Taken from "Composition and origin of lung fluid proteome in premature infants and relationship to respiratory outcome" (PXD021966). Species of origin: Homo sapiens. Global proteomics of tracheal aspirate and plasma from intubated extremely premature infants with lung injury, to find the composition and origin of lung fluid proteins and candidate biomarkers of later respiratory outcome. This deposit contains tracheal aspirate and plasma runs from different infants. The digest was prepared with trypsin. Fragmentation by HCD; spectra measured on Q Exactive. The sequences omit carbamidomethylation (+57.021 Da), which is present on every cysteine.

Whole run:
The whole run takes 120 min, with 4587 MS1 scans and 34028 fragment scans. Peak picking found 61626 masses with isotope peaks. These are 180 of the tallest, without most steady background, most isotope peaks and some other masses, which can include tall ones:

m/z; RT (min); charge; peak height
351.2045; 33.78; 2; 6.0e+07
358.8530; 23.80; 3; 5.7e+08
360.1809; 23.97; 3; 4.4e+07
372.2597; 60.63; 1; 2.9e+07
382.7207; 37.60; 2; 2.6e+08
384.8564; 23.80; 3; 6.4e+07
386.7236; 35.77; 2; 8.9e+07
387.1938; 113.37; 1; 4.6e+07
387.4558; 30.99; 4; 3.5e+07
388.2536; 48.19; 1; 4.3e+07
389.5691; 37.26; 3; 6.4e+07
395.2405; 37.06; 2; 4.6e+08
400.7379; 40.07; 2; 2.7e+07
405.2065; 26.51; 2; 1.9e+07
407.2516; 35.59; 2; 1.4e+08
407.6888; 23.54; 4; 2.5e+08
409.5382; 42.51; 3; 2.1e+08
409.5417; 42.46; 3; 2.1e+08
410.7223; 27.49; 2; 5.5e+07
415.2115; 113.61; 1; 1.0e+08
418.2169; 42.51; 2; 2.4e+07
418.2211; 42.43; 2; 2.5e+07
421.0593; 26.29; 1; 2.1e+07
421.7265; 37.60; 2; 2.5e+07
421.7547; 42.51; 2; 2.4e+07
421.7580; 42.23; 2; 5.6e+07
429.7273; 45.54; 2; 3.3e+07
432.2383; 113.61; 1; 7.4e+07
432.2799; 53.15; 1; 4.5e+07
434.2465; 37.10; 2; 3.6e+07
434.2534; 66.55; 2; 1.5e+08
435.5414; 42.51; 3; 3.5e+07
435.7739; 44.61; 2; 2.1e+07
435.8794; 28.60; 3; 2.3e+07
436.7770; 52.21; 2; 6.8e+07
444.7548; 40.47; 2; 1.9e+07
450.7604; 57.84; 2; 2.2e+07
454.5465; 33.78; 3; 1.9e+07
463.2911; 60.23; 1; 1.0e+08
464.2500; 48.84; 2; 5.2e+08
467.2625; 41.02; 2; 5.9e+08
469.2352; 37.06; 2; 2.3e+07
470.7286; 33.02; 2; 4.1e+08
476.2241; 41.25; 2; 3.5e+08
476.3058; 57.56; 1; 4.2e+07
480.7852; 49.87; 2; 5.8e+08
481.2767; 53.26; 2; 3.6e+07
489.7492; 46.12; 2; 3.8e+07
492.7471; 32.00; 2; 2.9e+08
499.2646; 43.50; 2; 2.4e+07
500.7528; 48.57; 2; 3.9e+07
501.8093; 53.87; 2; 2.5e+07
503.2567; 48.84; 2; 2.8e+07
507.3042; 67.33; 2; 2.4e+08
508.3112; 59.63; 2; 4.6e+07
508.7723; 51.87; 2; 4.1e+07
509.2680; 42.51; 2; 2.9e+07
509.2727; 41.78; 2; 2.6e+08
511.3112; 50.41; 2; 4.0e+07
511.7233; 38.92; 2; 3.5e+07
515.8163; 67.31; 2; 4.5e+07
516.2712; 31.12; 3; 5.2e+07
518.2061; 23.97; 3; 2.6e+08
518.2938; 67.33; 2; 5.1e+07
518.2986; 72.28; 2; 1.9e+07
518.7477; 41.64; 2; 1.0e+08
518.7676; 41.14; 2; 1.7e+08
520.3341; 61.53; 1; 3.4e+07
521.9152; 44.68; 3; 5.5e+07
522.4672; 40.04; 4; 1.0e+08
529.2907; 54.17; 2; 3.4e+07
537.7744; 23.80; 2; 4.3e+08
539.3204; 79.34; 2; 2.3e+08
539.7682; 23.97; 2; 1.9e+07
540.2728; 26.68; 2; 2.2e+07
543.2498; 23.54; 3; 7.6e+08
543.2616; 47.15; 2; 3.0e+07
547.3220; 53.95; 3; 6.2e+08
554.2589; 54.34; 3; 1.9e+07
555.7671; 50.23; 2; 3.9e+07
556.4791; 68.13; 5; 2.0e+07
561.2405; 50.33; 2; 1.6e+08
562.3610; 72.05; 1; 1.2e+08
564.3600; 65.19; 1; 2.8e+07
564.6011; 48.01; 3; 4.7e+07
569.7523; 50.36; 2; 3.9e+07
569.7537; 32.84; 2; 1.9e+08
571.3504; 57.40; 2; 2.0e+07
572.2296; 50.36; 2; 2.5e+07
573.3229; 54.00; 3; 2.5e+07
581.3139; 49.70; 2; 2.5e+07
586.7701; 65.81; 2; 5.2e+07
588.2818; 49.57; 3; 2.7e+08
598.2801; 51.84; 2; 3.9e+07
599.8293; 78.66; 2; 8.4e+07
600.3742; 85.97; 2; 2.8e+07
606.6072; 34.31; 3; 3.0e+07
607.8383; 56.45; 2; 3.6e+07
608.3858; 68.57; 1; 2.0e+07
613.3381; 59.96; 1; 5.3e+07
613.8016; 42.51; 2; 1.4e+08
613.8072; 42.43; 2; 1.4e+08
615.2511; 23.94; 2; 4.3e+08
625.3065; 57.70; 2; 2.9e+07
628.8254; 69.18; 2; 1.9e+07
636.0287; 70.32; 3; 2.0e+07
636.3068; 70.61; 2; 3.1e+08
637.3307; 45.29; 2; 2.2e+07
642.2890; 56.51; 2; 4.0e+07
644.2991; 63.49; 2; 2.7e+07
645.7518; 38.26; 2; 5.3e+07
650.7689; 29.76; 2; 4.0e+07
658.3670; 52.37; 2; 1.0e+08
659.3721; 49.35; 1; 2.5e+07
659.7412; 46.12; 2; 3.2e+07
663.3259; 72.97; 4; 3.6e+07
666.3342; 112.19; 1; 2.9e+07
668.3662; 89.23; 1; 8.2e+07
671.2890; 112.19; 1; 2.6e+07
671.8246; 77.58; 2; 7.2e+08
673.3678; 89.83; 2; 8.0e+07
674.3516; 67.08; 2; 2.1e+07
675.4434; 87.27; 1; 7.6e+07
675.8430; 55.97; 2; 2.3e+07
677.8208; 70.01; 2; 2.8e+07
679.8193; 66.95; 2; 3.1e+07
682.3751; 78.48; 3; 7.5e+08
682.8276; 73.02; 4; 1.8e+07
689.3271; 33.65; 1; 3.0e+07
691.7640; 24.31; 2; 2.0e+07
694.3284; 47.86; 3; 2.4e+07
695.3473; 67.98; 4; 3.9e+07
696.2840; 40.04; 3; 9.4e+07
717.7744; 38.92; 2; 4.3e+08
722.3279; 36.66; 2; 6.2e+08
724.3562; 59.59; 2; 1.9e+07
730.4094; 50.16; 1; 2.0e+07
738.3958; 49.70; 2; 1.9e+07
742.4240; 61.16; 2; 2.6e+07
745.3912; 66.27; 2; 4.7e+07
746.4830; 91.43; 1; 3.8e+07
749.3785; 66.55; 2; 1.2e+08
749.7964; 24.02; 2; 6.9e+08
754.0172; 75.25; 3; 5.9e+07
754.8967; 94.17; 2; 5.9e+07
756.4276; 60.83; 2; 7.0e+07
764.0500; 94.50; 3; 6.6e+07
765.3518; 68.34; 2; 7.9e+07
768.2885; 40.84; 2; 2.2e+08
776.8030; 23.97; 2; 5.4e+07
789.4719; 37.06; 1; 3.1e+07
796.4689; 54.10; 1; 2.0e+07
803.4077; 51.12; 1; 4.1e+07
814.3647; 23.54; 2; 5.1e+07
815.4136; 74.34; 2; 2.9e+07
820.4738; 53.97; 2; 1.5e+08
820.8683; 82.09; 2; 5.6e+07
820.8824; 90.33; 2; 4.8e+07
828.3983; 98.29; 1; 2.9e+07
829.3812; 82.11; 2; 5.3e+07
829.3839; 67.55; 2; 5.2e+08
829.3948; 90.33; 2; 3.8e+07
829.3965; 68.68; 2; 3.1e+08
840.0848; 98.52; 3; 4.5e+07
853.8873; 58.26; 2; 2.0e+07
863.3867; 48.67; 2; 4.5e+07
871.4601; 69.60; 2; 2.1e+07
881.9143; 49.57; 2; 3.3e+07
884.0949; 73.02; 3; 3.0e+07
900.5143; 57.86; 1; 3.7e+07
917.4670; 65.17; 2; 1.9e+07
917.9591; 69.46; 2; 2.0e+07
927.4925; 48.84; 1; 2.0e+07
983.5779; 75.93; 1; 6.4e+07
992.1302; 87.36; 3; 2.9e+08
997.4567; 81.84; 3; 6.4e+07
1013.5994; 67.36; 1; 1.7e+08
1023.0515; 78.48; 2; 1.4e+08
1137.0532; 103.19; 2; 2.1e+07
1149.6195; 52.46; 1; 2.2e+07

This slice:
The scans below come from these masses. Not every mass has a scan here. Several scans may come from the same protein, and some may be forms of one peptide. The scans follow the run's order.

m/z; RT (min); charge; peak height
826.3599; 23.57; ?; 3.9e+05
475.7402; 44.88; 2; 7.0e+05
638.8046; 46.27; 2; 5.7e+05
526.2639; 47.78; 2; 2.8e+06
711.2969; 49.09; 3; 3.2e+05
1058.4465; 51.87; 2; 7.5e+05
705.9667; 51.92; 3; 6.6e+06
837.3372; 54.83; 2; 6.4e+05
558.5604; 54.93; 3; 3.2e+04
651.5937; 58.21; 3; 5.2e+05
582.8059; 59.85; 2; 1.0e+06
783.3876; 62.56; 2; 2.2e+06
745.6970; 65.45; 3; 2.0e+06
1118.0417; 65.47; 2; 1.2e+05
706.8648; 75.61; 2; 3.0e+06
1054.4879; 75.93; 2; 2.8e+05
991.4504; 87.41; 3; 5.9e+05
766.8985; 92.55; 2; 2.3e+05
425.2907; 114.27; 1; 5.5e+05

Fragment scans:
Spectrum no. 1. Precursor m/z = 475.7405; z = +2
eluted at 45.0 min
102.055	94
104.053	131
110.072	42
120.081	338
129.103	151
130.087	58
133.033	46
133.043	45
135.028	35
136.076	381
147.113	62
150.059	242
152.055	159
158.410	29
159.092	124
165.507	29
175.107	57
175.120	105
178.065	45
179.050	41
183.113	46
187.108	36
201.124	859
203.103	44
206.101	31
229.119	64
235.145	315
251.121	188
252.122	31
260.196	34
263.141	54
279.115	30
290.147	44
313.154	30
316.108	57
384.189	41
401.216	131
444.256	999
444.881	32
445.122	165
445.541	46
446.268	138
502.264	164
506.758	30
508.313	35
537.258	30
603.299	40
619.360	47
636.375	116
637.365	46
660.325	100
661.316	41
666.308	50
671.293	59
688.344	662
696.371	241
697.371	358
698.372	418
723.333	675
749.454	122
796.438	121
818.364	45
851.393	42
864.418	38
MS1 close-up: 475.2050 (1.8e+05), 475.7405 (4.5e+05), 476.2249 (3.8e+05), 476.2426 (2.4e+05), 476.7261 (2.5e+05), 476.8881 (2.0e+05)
Matched peaks: y1 +R (175.120), y3 +PE (401.216), y4 +T (502.264), y5 +W (688.344), b2 +VY (263.141), y3-NH3 (384.189), a2 (235.145), immonium E (102.055), immonium Y (136.076), immonium W (159.092)
Suggested sequence: VYWTPER
Reliability: 0.98
Alternative assignments: none found
From: Intercellular adhesion molecule 1 (ICAM1, P05362)

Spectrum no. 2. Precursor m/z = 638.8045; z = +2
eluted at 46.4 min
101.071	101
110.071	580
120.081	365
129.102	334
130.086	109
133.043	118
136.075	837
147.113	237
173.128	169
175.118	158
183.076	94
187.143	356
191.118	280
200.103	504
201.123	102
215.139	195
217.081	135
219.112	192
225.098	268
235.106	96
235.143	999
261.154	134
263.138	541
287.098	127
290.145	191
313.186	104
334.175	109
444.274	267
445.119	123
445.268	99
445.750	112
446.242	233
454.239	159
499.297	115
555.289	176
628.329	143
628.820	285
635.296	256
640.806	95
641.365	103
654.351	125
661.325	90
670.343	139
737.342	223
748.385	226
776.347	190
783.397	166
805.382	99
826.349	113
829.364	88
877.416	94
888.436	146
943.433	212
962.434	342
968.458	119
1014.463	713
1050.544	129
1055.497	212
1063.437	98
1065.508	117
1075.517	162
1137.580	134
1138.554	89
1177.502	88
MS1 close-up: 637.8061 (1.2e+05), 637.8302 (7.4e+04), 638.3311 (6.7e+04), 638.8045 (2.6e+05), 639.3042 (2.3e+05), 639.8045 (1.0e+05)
Matched peaks: y4 (454.239), y5 +T (555.289), y6 +V (654.351), y7 +E (783.397), y8 +C (943.433), y9 +A (1014.463), b2 +VY (263.138), b3 +A (334.175), a2 (235.143), immonium Q (101.071), immonium H (110.071), immonium C(cam) (133.043), immonium Y (136.075)
Suggested sequence: VYACEVTHQGL
Reliability: 0.99
Alternative assignments: none found
From: Immunoglobulin kappa light chain (P0DOX7) (or a close relative)

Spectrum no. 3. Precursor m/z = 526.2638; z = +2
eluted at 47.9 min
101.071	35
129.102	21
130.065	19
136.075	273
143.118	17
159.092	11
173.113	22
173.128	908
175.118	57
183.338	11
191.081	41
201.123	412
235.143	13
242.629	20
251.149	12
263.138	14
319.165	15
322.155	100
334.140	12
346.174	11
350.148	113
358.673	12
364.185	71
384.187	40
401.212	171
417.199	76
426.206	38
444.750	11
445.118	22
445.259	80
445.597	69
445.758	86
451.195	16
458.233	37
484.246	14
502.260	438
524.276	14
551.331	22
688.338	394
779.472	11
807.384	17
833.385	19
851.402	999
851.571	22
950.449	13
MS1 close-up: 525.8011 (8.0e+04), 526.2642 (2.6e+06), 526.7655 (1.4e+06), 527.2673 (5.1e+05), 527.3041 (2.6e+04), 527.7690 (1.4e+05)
Compared with scan 1, the neutral mass is about 101.05 Da heavier. The peaks in common include that scan's y1, y3, y4 and y5. Shifted by that mass: scan 1's b2 to 364.185 (b3 here).
Matched peaks: y1 +R (175.118), y3 +PE (401.212), y4 +T (502.260), y5 +W (688.338), y6 +Y (851.402), y6(2+) (426.206), b2 +TV (201.123), b3 +Y (364.185), y3-NH3 (384.187), y4-H2O (484.246), y4-H2O(2+) (242.629), y6-H2O (833.385), y6-H2O(2+) (417.199), b3-H2O (346.174), a2 (173.128), int(VY-CO) (235.143), int(VY) (263.138), int(YW-CO) (322.155), int(YW) (350.148), int(YWT) (451.195), immonium Y (136.075), immonium W (159.092)
Suggested sequence: TVYWTPER
Reliability: 0.99
Alternative assignments: none found
From: Intercellular adhesion molecule 1 (ICAM1, P05362)

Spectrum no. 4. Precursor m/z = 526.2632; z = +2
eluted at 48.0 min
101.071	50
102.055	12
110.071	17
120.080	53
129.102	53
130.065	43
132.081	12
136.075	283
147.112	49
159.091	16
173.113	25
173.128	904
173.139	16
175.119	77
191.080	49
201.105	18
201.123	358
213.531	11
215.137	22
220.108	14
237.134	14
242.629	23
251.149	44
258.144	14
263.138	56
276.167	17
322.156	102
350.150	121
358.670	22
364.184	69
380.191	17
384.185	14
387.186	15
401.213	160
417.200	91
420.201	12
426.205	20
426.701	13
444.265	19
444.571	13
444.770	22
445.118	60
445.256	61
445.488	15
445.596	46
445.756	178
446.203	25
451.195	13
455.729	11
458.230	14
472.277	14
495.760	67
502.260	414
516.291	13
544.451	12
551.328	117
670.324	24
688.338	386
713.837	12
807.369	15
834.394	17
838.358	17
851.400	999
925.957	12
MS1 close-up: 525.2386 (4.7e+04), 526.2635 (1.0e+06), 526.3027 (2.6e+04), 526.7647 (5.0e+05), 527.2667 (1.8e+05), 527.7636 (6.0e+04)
The same precursor as scan 3 and at about the same time. Recurring here: scan 3's b2, b3, y1, y3, y4, y5, y6 and y6(2+).
Matched peaks: y1 +R (175.119), y3 +PE (401.213), y4 +T (502.260), y5 +W (688.338), y6 +Y (851.400), y6(2+) (426.205), b2 +TV (201.123), b3 +Y (364.184), y3-NH3 (384.185), y4-H2O(2+) (242.629), y5-H2O (670.324), y6-H2O(2+) (417.200), a2 (173.128), int(VY) (263.138), int(YW-CO) (322.156), int(YW) (350.150), int(YWT) (451.195), immonium E (102.055), immonium Y (136.075), immonium W (159.091)
Suggested sequence: TVYWTPER
Reliability: 0.98
Alternative assignments: none found
From: Intercellular adhesion molecule 1 (ICAM1, P05362)

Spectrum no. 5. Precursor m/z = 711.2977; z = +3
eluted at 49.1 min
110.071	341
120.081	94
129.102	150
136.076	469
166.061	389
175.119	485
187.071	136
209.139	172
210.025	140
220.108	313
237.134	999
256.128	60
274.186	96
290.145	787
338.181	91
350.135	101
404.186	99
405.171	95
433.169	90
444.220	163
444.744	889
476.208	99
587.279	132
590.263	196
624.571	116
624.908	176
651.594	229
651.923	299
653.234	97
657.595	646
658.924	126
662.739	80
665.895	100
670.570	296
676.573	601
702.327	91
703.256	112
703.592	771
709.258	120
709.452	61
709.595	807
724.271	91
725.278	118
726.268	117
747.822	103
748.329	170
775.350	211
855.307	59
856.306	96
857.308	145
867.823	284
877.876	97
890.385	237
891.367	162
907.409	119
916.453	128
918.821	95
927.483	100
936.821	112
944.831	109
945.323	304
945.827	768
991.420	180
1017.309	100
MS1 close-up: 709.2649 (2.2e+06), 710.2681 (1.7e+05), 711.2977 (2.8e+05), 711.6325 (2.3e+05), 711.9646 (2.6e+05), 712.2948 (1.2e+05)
Matched peaks: y1 +R (175.119), y2 +D (290.145), y3 +N (404.186), y4 +W (590.263), y6 +GQ (775.350), y7 +D (890.385), y8 +T (991.420), b6 (702.327), immonium Y (136.076)
Suggested sequence: GKEQCVEM[Oxidation]YTDGQWNDR
Reliability: 0.99
Alternative assignments: none found
From: Pulmonary surfactant-associated protein A1 (SFTPA1, Q8IWL2) (or a close relative)

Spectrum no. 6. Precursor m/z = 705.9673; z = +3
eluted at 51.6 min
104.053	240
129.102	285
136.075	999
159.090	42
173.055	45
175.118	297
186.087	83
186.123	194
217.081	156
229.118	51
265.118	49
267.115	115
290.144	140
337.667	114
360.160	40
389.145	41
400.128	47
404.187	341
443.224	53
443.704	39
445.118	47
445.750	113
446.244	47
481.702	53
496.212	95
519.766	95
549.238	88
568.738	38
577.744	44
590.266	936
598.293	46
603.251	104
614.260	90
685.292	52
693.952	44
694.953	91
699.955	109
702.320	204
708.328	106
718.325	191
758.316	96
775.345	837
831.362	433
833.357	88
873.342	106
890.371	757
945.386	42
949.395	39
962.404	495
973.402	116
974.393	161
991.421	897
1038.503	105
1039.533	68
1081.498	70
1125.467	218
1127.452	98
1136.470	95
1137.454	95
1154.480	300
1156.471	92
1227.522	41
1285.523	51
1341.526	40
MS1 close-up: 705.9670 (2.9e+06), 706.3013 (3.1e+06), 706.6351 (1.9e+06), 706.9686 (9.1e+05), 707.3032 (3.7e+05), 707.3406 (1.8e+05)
Compared with scan 5, this peptide measures about 15.99 Da lighter. Recurring here: that scan's b6, y1, y2, y3, y4, y6, y7 and y8.
Matched peaks: y1 +R (175.118), y2 +D (290.144), y3 +N (404.187), y4 +W (590.266), y5 +Q (718.325), y6 +G (775.345), y7 +D (890.371), y8 +T (991.421), y8(2+) (496.212), y9 +Y (1154.480), y9(2+) (577.744), y10 +M (1285.523), b2 +GK (186.123), b4 +EQ (443.224), b5 +C (603.251), b6 +V (702.320), b7 +E (831.362), b8 +M (962.404), b8(2+) (481.702), b9 +Y (1125.467), y6-NH3 (758.316), y7-NH3 (873.342), y8-H2O (973.402), y8-NH3 (974.393), y9-H2O (1136.470), y9-NH3 (1137.454), y9-H2O(2+) (568.738), b6-NH3 (685.292), prec-H2O(3+) (699.955), int(DG) (173.055), int(GQ) (186.087), int(TD) (217.081), int(VE) (229.118), int(YT) (265.118), int(VEM) (360.160), int(CVE) (389.145), immonium M (104.053), immonium Y (136.075), immonium W (159.090)
Suggested sequence: GKEQCVEMYTDGQWNDR
Reliability: 0.99
Alternative assignments: none found
From: Pulmonary surfactant-associated protein A1 (SFTPA1, Q8IWL2) (or a close relative)

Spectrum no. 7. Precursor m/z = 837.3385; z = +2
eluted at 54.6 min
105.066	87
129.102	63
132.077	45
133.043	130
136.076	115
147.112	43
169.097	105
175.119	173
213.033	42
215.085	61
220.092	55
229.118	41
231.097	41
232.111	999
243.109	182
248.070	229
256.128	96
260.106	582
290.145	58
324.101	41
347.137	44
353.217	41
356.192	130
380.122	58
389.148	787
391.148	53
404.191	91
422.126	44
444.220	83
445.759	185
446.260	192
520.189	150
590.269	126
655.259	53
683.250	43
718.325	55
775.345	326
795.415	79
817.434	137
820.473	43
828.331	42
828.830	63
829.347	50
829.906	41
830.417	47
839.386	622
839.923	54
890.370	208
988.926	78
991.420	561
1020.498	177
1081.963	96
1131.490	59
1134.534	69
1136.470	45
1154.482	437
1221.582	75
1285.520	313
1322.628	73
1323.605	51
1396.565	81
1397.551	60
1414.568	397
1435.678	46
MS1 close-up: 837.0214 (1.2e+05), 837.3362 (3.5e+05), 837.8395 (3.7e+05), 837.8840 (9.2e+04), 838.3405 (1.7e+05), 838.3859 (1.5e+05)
Against scan 6, this peptide measures about 442.22 Da lighter. The peaks in common include that scan's y3, y4, y5, y6, y7, y8, y9 and y10. Moved by the same mass: that scan's b6 to 260.106 (b2 here), b7 to 389.148 (b3 here), b8 to 520.189 (b4 here), b9 to 683.250 (b5 here).
Matched peaks: y1 +R (175.119), y2 +D (290.145), y3 +N (404.191), y4 +W (590.269), y5 +Q (718.325), y6 +G (775.345), y7 +D (890.370), y8 +T (991.420), y9 +Y (1154.482), y10 +M (1285.520), y11 +E (1414.568), b2 +CV (260.106), b3 +E (389.148), b4 +M (520.189), b5 +Y (683.250), y9-H2O (1136.470), y11-H2O (1396.565), y11-NH3 (1397.551), a1 (133.043), a2 (232.111), a5 (655.259), prec-H2O(2+) (828.331), prec-NH3(2+) (828.830), int(VE) (229.118), immonium Y (136.076)
Suggested sequence: CVEMYTDGQWNDR
Reliability: 0.99
Alternative assignments: none found
From: Pulmonary surfactant-associated protein A1 (SFTPA1, Q8IWL2) (or a close relative)

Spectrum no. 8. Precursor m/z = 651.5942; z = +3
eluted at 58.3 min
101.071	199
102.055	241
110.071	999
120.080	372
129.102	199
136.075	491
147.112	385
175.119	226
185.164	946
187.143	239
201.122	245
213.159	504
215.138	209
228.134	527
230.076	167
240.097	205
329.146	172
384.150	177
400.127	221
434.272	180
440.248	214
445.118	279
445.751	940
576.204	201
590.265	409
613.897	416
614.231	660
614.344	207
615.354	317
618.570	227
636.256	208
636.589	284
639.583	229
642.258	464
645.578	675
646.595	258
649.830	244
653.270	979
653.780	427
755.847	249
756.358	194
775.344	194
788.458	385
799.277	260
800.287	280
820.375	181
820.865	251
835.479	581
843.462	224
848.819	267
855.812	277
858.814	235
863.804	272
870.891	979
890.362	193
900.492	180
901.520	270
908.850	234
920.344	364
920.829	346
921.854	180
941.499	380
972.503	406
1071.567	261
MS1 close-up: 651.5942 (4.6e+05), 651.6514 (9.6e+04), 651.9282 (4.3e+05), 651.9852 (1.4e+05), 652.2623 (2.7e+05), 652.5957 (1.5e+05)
Matched peaks: y1 +R (175.119), y4 +WND (590.265), y6 +GQ (775.344), y7 +D (890.362), b6 (799.277), b2-H2O (240.097), b3-H2O (400.127), a1 (102.055), prec-H2O(3+) (645.578), immonium Q (101.071), immonium Y (136.075)
Suggested sequence: EQCVEMYTDGQWNDR, carrying a sodium ion in place of a proton (+21.982 Da) at an undetermined site
Reliability: 0.40
Alternative assignments: another sequence or form [0.60]
From: Pulmonary surfactant-associated protein A1 (SFTPA1, Q8IWL2) (or a close relative), if the peptide is right

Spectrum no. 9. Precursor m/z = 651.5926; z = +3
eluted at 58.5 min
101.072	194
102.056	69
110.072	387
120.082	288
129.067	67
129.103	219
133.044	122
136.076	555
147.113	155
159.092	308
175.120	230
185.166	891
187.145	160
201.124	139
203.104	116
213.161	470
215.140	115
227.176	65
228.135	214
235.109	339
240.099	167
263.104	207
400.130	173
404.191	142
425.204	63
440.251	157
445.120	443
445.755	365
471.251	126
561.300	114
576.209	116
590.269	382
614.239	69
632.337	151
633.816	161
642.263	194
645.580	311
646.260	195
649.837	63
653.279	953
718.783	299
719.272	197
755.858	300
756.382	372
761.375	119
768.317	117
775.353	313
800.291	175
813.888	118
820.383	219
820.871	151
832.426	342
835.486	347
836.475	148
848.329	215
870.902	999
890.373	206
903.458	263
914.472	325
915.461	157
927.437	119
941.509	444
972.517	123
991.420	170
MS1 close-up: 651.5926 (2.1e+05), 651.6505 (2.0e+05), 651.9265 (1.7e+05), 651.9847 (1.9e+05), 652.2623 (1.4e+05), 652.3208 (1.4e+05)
Against scan 6, the neutral mass is about 163.12 Da lighter. Shared peaks include that scan's y1, y3, y4, y6, y7 and y8.
Matched peaks: y1 +R (175.120), y3 +ND (404.191), y4 +W (590.269), y6 +GQ (775.353), y7 +D (890.373), y8 +T (991.420), y11(2+) +E[Cation:Na]MY (718.783), y12(2+) +V (768.317), y13(2+) +C (848.329), b2-H2O (240.099), b3-H2O (400.130), a1 (102.056), prec-H2O(3+) (645.580), immonium Q (101.072), immonium C(cam) (133.044), immonium Y (136.076), immonium W (159.092)
Suggested sequence: EQCVEMYTDGQWNDR, carrying a sodium ion in place of a proton (+21.982 Da) at an undetermined site
Reliability: 0.90
Alternative assignments: none found
From: Pulmonary surfactant-associated protein A1 (SFTPA1, Q8IWL2) (or a close relative)

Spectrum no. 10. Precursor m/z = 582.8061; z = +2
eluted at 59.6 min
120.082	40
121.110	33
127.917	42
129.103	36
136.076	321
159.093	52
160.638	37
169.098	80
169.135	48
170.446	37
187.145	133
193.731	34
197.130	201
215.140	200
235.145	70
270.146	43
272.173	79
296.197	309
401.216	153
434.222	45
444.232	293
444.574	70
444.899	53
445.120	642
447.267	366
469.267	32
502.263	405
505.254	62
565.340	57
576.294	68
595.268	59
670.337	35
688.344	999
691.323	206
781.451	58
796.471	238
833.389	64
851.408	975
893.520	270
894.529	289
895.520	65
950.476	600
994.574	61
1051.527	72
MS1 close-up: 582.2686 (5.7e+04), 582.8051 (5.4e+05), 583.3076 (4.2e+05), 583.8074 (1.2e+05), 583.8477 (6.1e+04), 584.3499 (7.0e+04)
Against scan 3, the neutral mass is about 113.08 Da heavier. The peaks in common include that scan's y3, y4, y5 and y6.
Matched peaks: y3 +PER (401.216), y4 +T (502.263), y5 +W (688.344), y6 +Y (851.408), y7 +V (950.476), y8 +T (1051.527), b2 +LT (215.140), y5-H2O (670.337), y6-H2O (833.389), b2-H2O (197.130), b3-H2O (296.197), a2 (187.145), immonium Y (136.076), immonium W (159.093)
Suggested sequence: LTVYWTPER
Reliability: 0.99
Alternative assignments: none found
From: Intercellular adhesion molecule 1 (ICAM1, P05362)

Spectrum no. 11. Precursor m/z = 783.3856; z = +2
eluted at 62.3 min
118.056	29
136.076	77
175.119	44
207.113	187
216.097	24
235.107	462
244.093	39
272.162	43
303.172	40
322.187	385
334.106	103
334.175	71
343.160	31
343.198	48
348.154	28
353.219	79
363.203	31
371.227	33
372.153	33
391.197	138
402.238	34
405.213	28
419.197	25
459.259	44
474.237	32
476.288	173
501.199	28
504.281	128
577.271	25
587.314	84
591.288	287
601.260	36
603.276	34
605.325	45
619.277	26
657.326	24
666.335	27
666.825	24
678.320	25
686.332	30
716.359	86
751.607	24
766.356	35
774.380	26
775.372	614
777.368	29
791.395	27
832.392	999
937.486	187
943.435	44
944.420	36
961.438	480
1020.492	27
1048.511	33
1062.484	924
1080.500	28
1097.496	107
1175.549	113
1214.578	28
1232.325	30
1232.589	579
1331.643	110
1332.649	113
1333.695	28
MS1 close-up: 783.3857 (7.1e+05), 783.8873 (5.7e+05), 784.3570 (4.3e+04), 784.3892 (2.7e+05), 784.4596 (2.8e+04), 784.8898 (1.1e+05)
Matched peaks: y1 +R (175.119), y2 +F (322.187), y5 +PGD (591.288), y6 +S (678.320), y7 +P (775.372), y8 +G (832.392), y9 +E (961.438), y10 +T (1062.484), y12 +GL (1232.589), y13(2+) +V (666.335), b2 +AY (235.107), b3 +V (334.175), b4 +G (391.197), b5 +L (504.281), b6 +T (605.325), b8 +EG (791.395), y9-H2O (943.435), y12-H2O (1214.578), y13-H2O(2+) (657.326), b6-H2O (587.314), b7-H2O (716.359), a2 (207.113), a4 (363.203), a5 (476.288), prec-H2O(2+) (774.380), int(GLT) (272.162), int(VGLT) (371.227), int(PSPGDF) (601.260), immonium Y (136.076)
Suggested sequence: AYVGLTEGPSPGDFR
Reliability: 0.99
Alternative assignments: none found
From: Pulmonary surfactant-associated protein A1 (SFTPA1, Q8IWL2) (or a close relative)

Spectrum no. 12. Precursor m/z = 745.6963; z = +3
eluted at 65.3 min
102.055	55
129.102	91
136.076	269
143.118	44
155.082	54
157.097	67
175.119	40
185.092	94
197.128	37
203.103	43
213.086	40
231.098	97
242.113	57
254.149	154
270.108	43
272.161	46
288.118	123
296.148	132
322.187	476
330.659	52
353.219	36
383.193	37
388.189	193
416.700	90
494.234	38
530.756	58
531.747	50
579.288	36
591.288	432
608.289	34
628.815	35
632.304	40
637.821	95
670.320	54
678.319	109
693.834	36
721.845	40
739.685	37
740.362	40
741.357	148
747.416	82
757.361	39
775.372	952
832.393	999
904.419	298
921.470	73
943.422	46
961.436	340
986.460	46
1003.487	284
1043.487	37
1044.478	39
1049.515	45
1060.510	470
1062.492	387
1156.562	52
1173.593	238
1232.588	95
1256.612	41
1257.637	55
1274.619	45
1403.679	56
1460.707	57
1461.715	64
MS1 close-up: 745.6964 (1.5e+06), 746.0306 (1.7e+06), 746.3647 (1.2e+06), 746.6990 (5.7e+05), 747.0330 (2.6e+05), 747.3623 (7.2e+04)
Against scan 11, this peptide measures about 669.31 Da heavier. Recurring here: that scan's y2, y5, y6, y7, y8, y9, y10 and y12. Shifted by that mass: that scan's b2 to 904.419 (b7 here), b3 to 1003.487 (b8 here), b4 to 1060.510 (b9 here), b5 to 1173.593 (b10 here), b8 to 1460.707 (b13 here).
Matched peaks: y1 +R (175.119), y2 +F (322.187), y4 +GD (494.234), y5 +P (591.288), y5(2+) (296.148), y6 +S (678.319), y7 +P (775.372), y7(2+) (388.189), y8 +G (832.393), y8(2+) (416.700), y9 +E (961.436), y10 +T (1062.492), y10(2+) (531.747), y12 +GL (1232.588), b5 (670.320), b6 +A (741.357), b7 +Y (904.419), b8 +V (1003.487), b9 +G (1060.510), b9(2+) (530.756), b10 +L (1173.593), b11(2+) +T (637.821), b12 +E (1403.679), b13 +G (1460.707), y6-H2O(2+) (330.659), y7-H2O (757.361), y9-H2O (943.422), y10-H2O (1044.478), y12-NH3(2+) (608.289), b8-NH3 (986.460), b9-NH3 (1043.487), b10-NH3 (1156.562), b11-H2O(2+) (628.815), b12-NH3(2+) (693.834), b13-H2O(2+) (721.845), prec-H2O(3+) (739.685), int(VG-CO) (129.102), int(GP) (155.082), int(VG) (157.097), int(PS) (185.092), int(TE-CO) (203.103), int(TE-H2O) (213.086), int(TE) (231.098), int(GPS) (242.113), int(GLT-H2O) (254.149), int(PGD) (270.108), int(GLT) (272.161), int(TEG) (288.118), immonium E (102.055), immonium Y (136.076), b13 M+1 (1461.715)
Suggested sequence: KYNTYAYVGLTEGPSPGDFR
Reliability: 0.99
Alternative assignments: none found
From: Pulmonary surfactant-associated protein A1 (SFTPA1, Q8IWL2) (or a close relative)

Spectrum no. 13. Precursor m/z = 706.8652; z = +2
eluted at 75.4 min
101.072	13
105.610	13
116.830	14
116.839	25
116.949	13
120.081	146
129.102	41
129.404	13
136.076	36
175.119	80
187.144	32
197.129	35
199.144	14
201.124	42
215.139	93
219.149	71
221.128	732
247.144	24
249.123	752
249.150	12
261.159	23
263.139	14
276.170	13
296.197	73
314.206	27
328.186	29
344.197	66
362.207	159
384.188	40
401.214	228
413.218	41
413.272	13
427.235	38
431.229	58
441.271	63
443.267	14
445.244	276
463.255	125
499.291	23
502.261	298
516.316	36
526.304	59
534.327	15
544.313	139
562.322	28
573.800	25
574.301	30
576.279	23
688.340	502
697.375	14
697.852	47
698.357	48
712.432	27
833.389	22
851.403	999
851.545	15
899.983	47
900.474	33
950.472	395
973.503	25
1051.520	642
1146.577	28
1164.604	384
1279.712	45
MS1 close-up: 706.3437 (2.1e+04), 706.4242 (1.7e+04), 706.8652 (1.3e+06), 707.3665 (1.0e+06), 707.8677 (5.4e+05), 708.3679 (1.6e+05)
Compared with scan 10, this peptide measures about 248.12 Da heavier. The peaks in common include scan 10's y3, y4, y5, y6, y7 and y8. Moved by the same mass: that scan's b2 to 463.255 (b4 here).
Matched peaks: y1 +R (175.119), y3 +PE (401.214), y4 +T (502.261), y5 +W (688.340), y6 +Y (851.403), y7 +V (950.472), y8 +T (1051.520), y9 +L (1164.604), b2 +TF (249.123), b3 +L (362.207), b4 +T (463.255), b5 +V (562.322), y3-NH3 (384.188), y6-H2O (833.389), y9-H2O(2+) (573.800), b3-H2O (344.197), b4-H2O (445.244), b5-H2O (544.313), a2 (221.128), a5 (534.327), prec-H2O(2+) (697.852), prec-NH3(2+) (698.357), int(LT-CO) (187.144), int(LT-H2O) (197.129), int(TV) (201.124), int(LT) (215.139), int(FL) (261.159), int(VY) (263.139), int(LTV-H2O) (296.197), int(LTV) (314.206), immonium F (120.081), immonium Y (136.076), y9-H2O(2+) M+1 (574.301)
Suggested sequence: TFLTVYWTPER
Reliability: 0.99
Alternative assignments: none found
From: Intercellular adhesion molecule 1 (ICAM1, P05362)

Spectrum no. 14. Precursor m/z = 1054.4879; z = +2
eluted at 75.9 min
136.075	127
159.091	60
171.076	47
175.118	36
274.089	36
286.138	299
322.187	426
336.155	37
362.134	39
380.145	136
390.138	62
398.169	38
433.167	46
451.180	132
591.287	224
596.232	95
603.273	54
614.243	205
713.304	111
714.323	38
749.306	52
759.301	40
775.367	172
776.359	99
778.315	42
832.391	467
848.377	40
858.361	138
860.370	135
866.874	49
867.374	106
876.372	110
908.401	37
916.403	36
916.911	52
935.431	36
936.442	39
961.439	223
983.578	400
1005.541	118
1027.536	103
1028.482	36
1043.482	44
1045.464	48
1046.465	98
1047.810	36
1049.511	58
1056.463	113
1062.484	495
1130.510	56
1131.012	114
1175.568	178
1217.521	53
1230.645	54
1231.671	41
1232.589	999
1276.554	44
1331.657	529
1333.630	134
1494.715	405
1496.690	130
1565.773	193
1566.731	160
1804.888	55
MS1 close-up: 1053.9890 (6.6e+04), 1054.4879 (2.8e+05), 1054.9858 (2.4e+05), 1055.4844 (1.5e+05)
Against scan 12, the neutral mass is about 127.11 Da lighter. Recurring here: that scan's y1, y2, y5, y7, y8, y9, y10 and y12. Moved by the same mass: scan 12's b6 to 614.243 (b5 here), b8 to 876.372 (b7 here).
Matched peaks: y1 +R (175.118), y2 +F (322.187), y5 +PGD (591.287), y7 +PS (775.367), y8 +G (832.391), y9 +E (961.439), y10 +T (1062.484), y11 +L (1175.568), y12 +G (1232.589), y13 +V (1331.657), y14 +Y (1494.715), y15 +A (1565.773), b3 +YN[Deamidated]T (380.145), b5 +YA (614.243), b7 +YV (876.372), b3-H2O (362.134), b5-H2O (596.232), b6-H2O (759.301), b7-H2O (858.361), b9-H2O (1028.482), b10-NH3 (1130.510), a7 (848.377), prec-H2O(2+) (1045.464), int(TYA) (336.155), int(YAY) (398.169), int(N[Deamidated]TYA) (451.180), immonium Y (136.075)
Suggested sequence: YN[Deamidated]TYAYVGLTEGPSPGDFR
Reliability: 0.98
Alternative assignments: none found
From: Pulmonary surfactant-associated protein A1 (SFTPA1, Q8IWL2) (or a close relative)

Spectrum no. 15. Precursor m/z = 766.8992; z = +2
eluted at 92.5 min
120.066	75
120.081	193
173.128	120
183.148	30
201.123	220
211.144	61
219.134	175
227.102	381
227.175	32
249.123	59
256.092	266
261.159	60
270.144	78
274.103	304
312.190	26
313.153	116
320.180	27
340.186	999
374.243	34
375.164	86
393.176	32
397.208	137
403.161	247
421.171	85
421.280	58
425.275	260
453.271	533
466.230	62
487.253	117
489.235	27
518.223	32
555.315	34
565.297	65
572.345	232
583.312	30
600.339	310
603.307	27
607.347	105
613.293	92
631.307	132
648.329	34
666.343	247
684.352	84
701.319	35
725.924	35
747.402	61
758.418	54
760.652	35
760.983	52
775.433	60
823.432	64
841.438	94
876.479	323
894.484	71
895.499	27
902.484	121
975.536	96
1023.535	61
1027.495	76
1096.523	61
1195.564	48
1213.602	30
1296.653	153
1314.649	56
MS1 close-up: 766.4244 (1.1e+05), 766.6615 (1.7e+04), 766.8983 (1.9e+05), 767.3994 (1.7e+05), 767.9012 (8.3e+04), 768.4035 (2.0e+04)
Matched peaks: y1 +T (120.066), y2 +V (219.134), y3 +T (320.180), y9 (902.484), b3 +DGT (274.103), b4 +F (421.171), b5 +P (518.223), b6 +L (631.307), b8 +PI (841.438), b10 +GE (1027.495), b12 +SV (1213.602), b13 +T (1314.649), y2-H2O (201.123), b3-H2O (256.092), b4-H2O (403.161), b6-H2O (613.293), b8-H2O (823.432), b11-H2O (1096.523), b13-H2O (1296.653), a4 (393.176), a6 (603.307), int(PIGE) (397.208), int(PLPI) (421.280), int(PLPIGE) (607.347), immonium F (120.081)
Suggested sequence: DGTFPLPIGESVTVT
Reliability: 0.99
Alternative assignments: none found
From: Intercellular adhesion molecule 1 (ICAM1, P05362)

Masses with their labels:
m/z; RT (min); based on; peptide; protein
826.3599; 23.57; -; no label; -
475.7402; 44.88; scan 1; VYWTPER; ICAM1
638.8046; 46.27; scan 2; VYACEVTHQGL; Immunoglobulin kappa light chain (P0DOX7) (or a close relative)
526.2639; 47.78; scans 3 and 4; TVYWTPER; ICAM1
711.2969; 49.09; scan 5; GKEQCVEM[Oxidation]YTDGQWNDR; SFTPA1 (or a close relative)
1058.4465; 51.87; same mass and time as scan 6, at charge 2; GKEQCVEMYTDGQWNDR; SFTPA1 (or a close relative)
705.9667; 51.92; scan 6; GKEQCVEMYTDGQWNDR; SFTPA1 (or a close relative)
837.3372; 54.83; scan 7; CVEMYTDGQWNDR; SFTPA1 (or a close relative)
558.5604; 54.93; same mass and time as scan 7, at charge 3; CVEMYTDGQWNDR; SFTPA1 (or a close relative)
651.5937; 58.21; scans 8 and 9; EQCVEMYTDGQWNDR + a sodium ion in place of a proton (+21.982 Da) (site open); SFTPA1 (or a close relative)
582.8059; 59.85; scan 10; LTVYWTPER; ICAM1
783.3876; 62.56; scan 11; AYVGLTEGPSPGDFR; SFTPA1 (or a close relative)
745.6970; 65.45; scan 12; KYNTYAYVGLTEGPSPGDFR; SFTPA1 (or a close relative)
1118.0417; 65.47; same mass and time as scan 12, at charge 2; KYNTYAYVGLTEGPSPGDFR; SFTPA1 (or a close relative)
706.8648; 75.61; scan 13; TFLTVYWTPER; ICAM1
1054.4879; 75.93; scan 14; YN[Deamidated]TYAYVGLTEGPSPGDFR; SFTPA1 (or a close relative)
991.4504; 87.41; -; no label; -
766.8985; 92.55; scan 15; DGTFPLPIGESVTVT; ICAM1
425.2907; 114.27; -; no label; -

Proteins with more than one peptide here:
- Scans 1, 3, 4, 10, 13 and 15: 5 peptides of Intercellular adhesion molecule 1 (ICAM1, P05362). These scans cover residues 105-115 and 434-448 of its 532 residues.
- Scans 5, 6, 7, 9, 11, 12 and 14: 6 peptides of Pulmonary surfactant-associated protein A1 (SFTPA1, Q8IWL2). These scans cover residues 180-199 and 220-236 of its 248 residues. Each could also come from a close relative. Scan 8 may belong here too.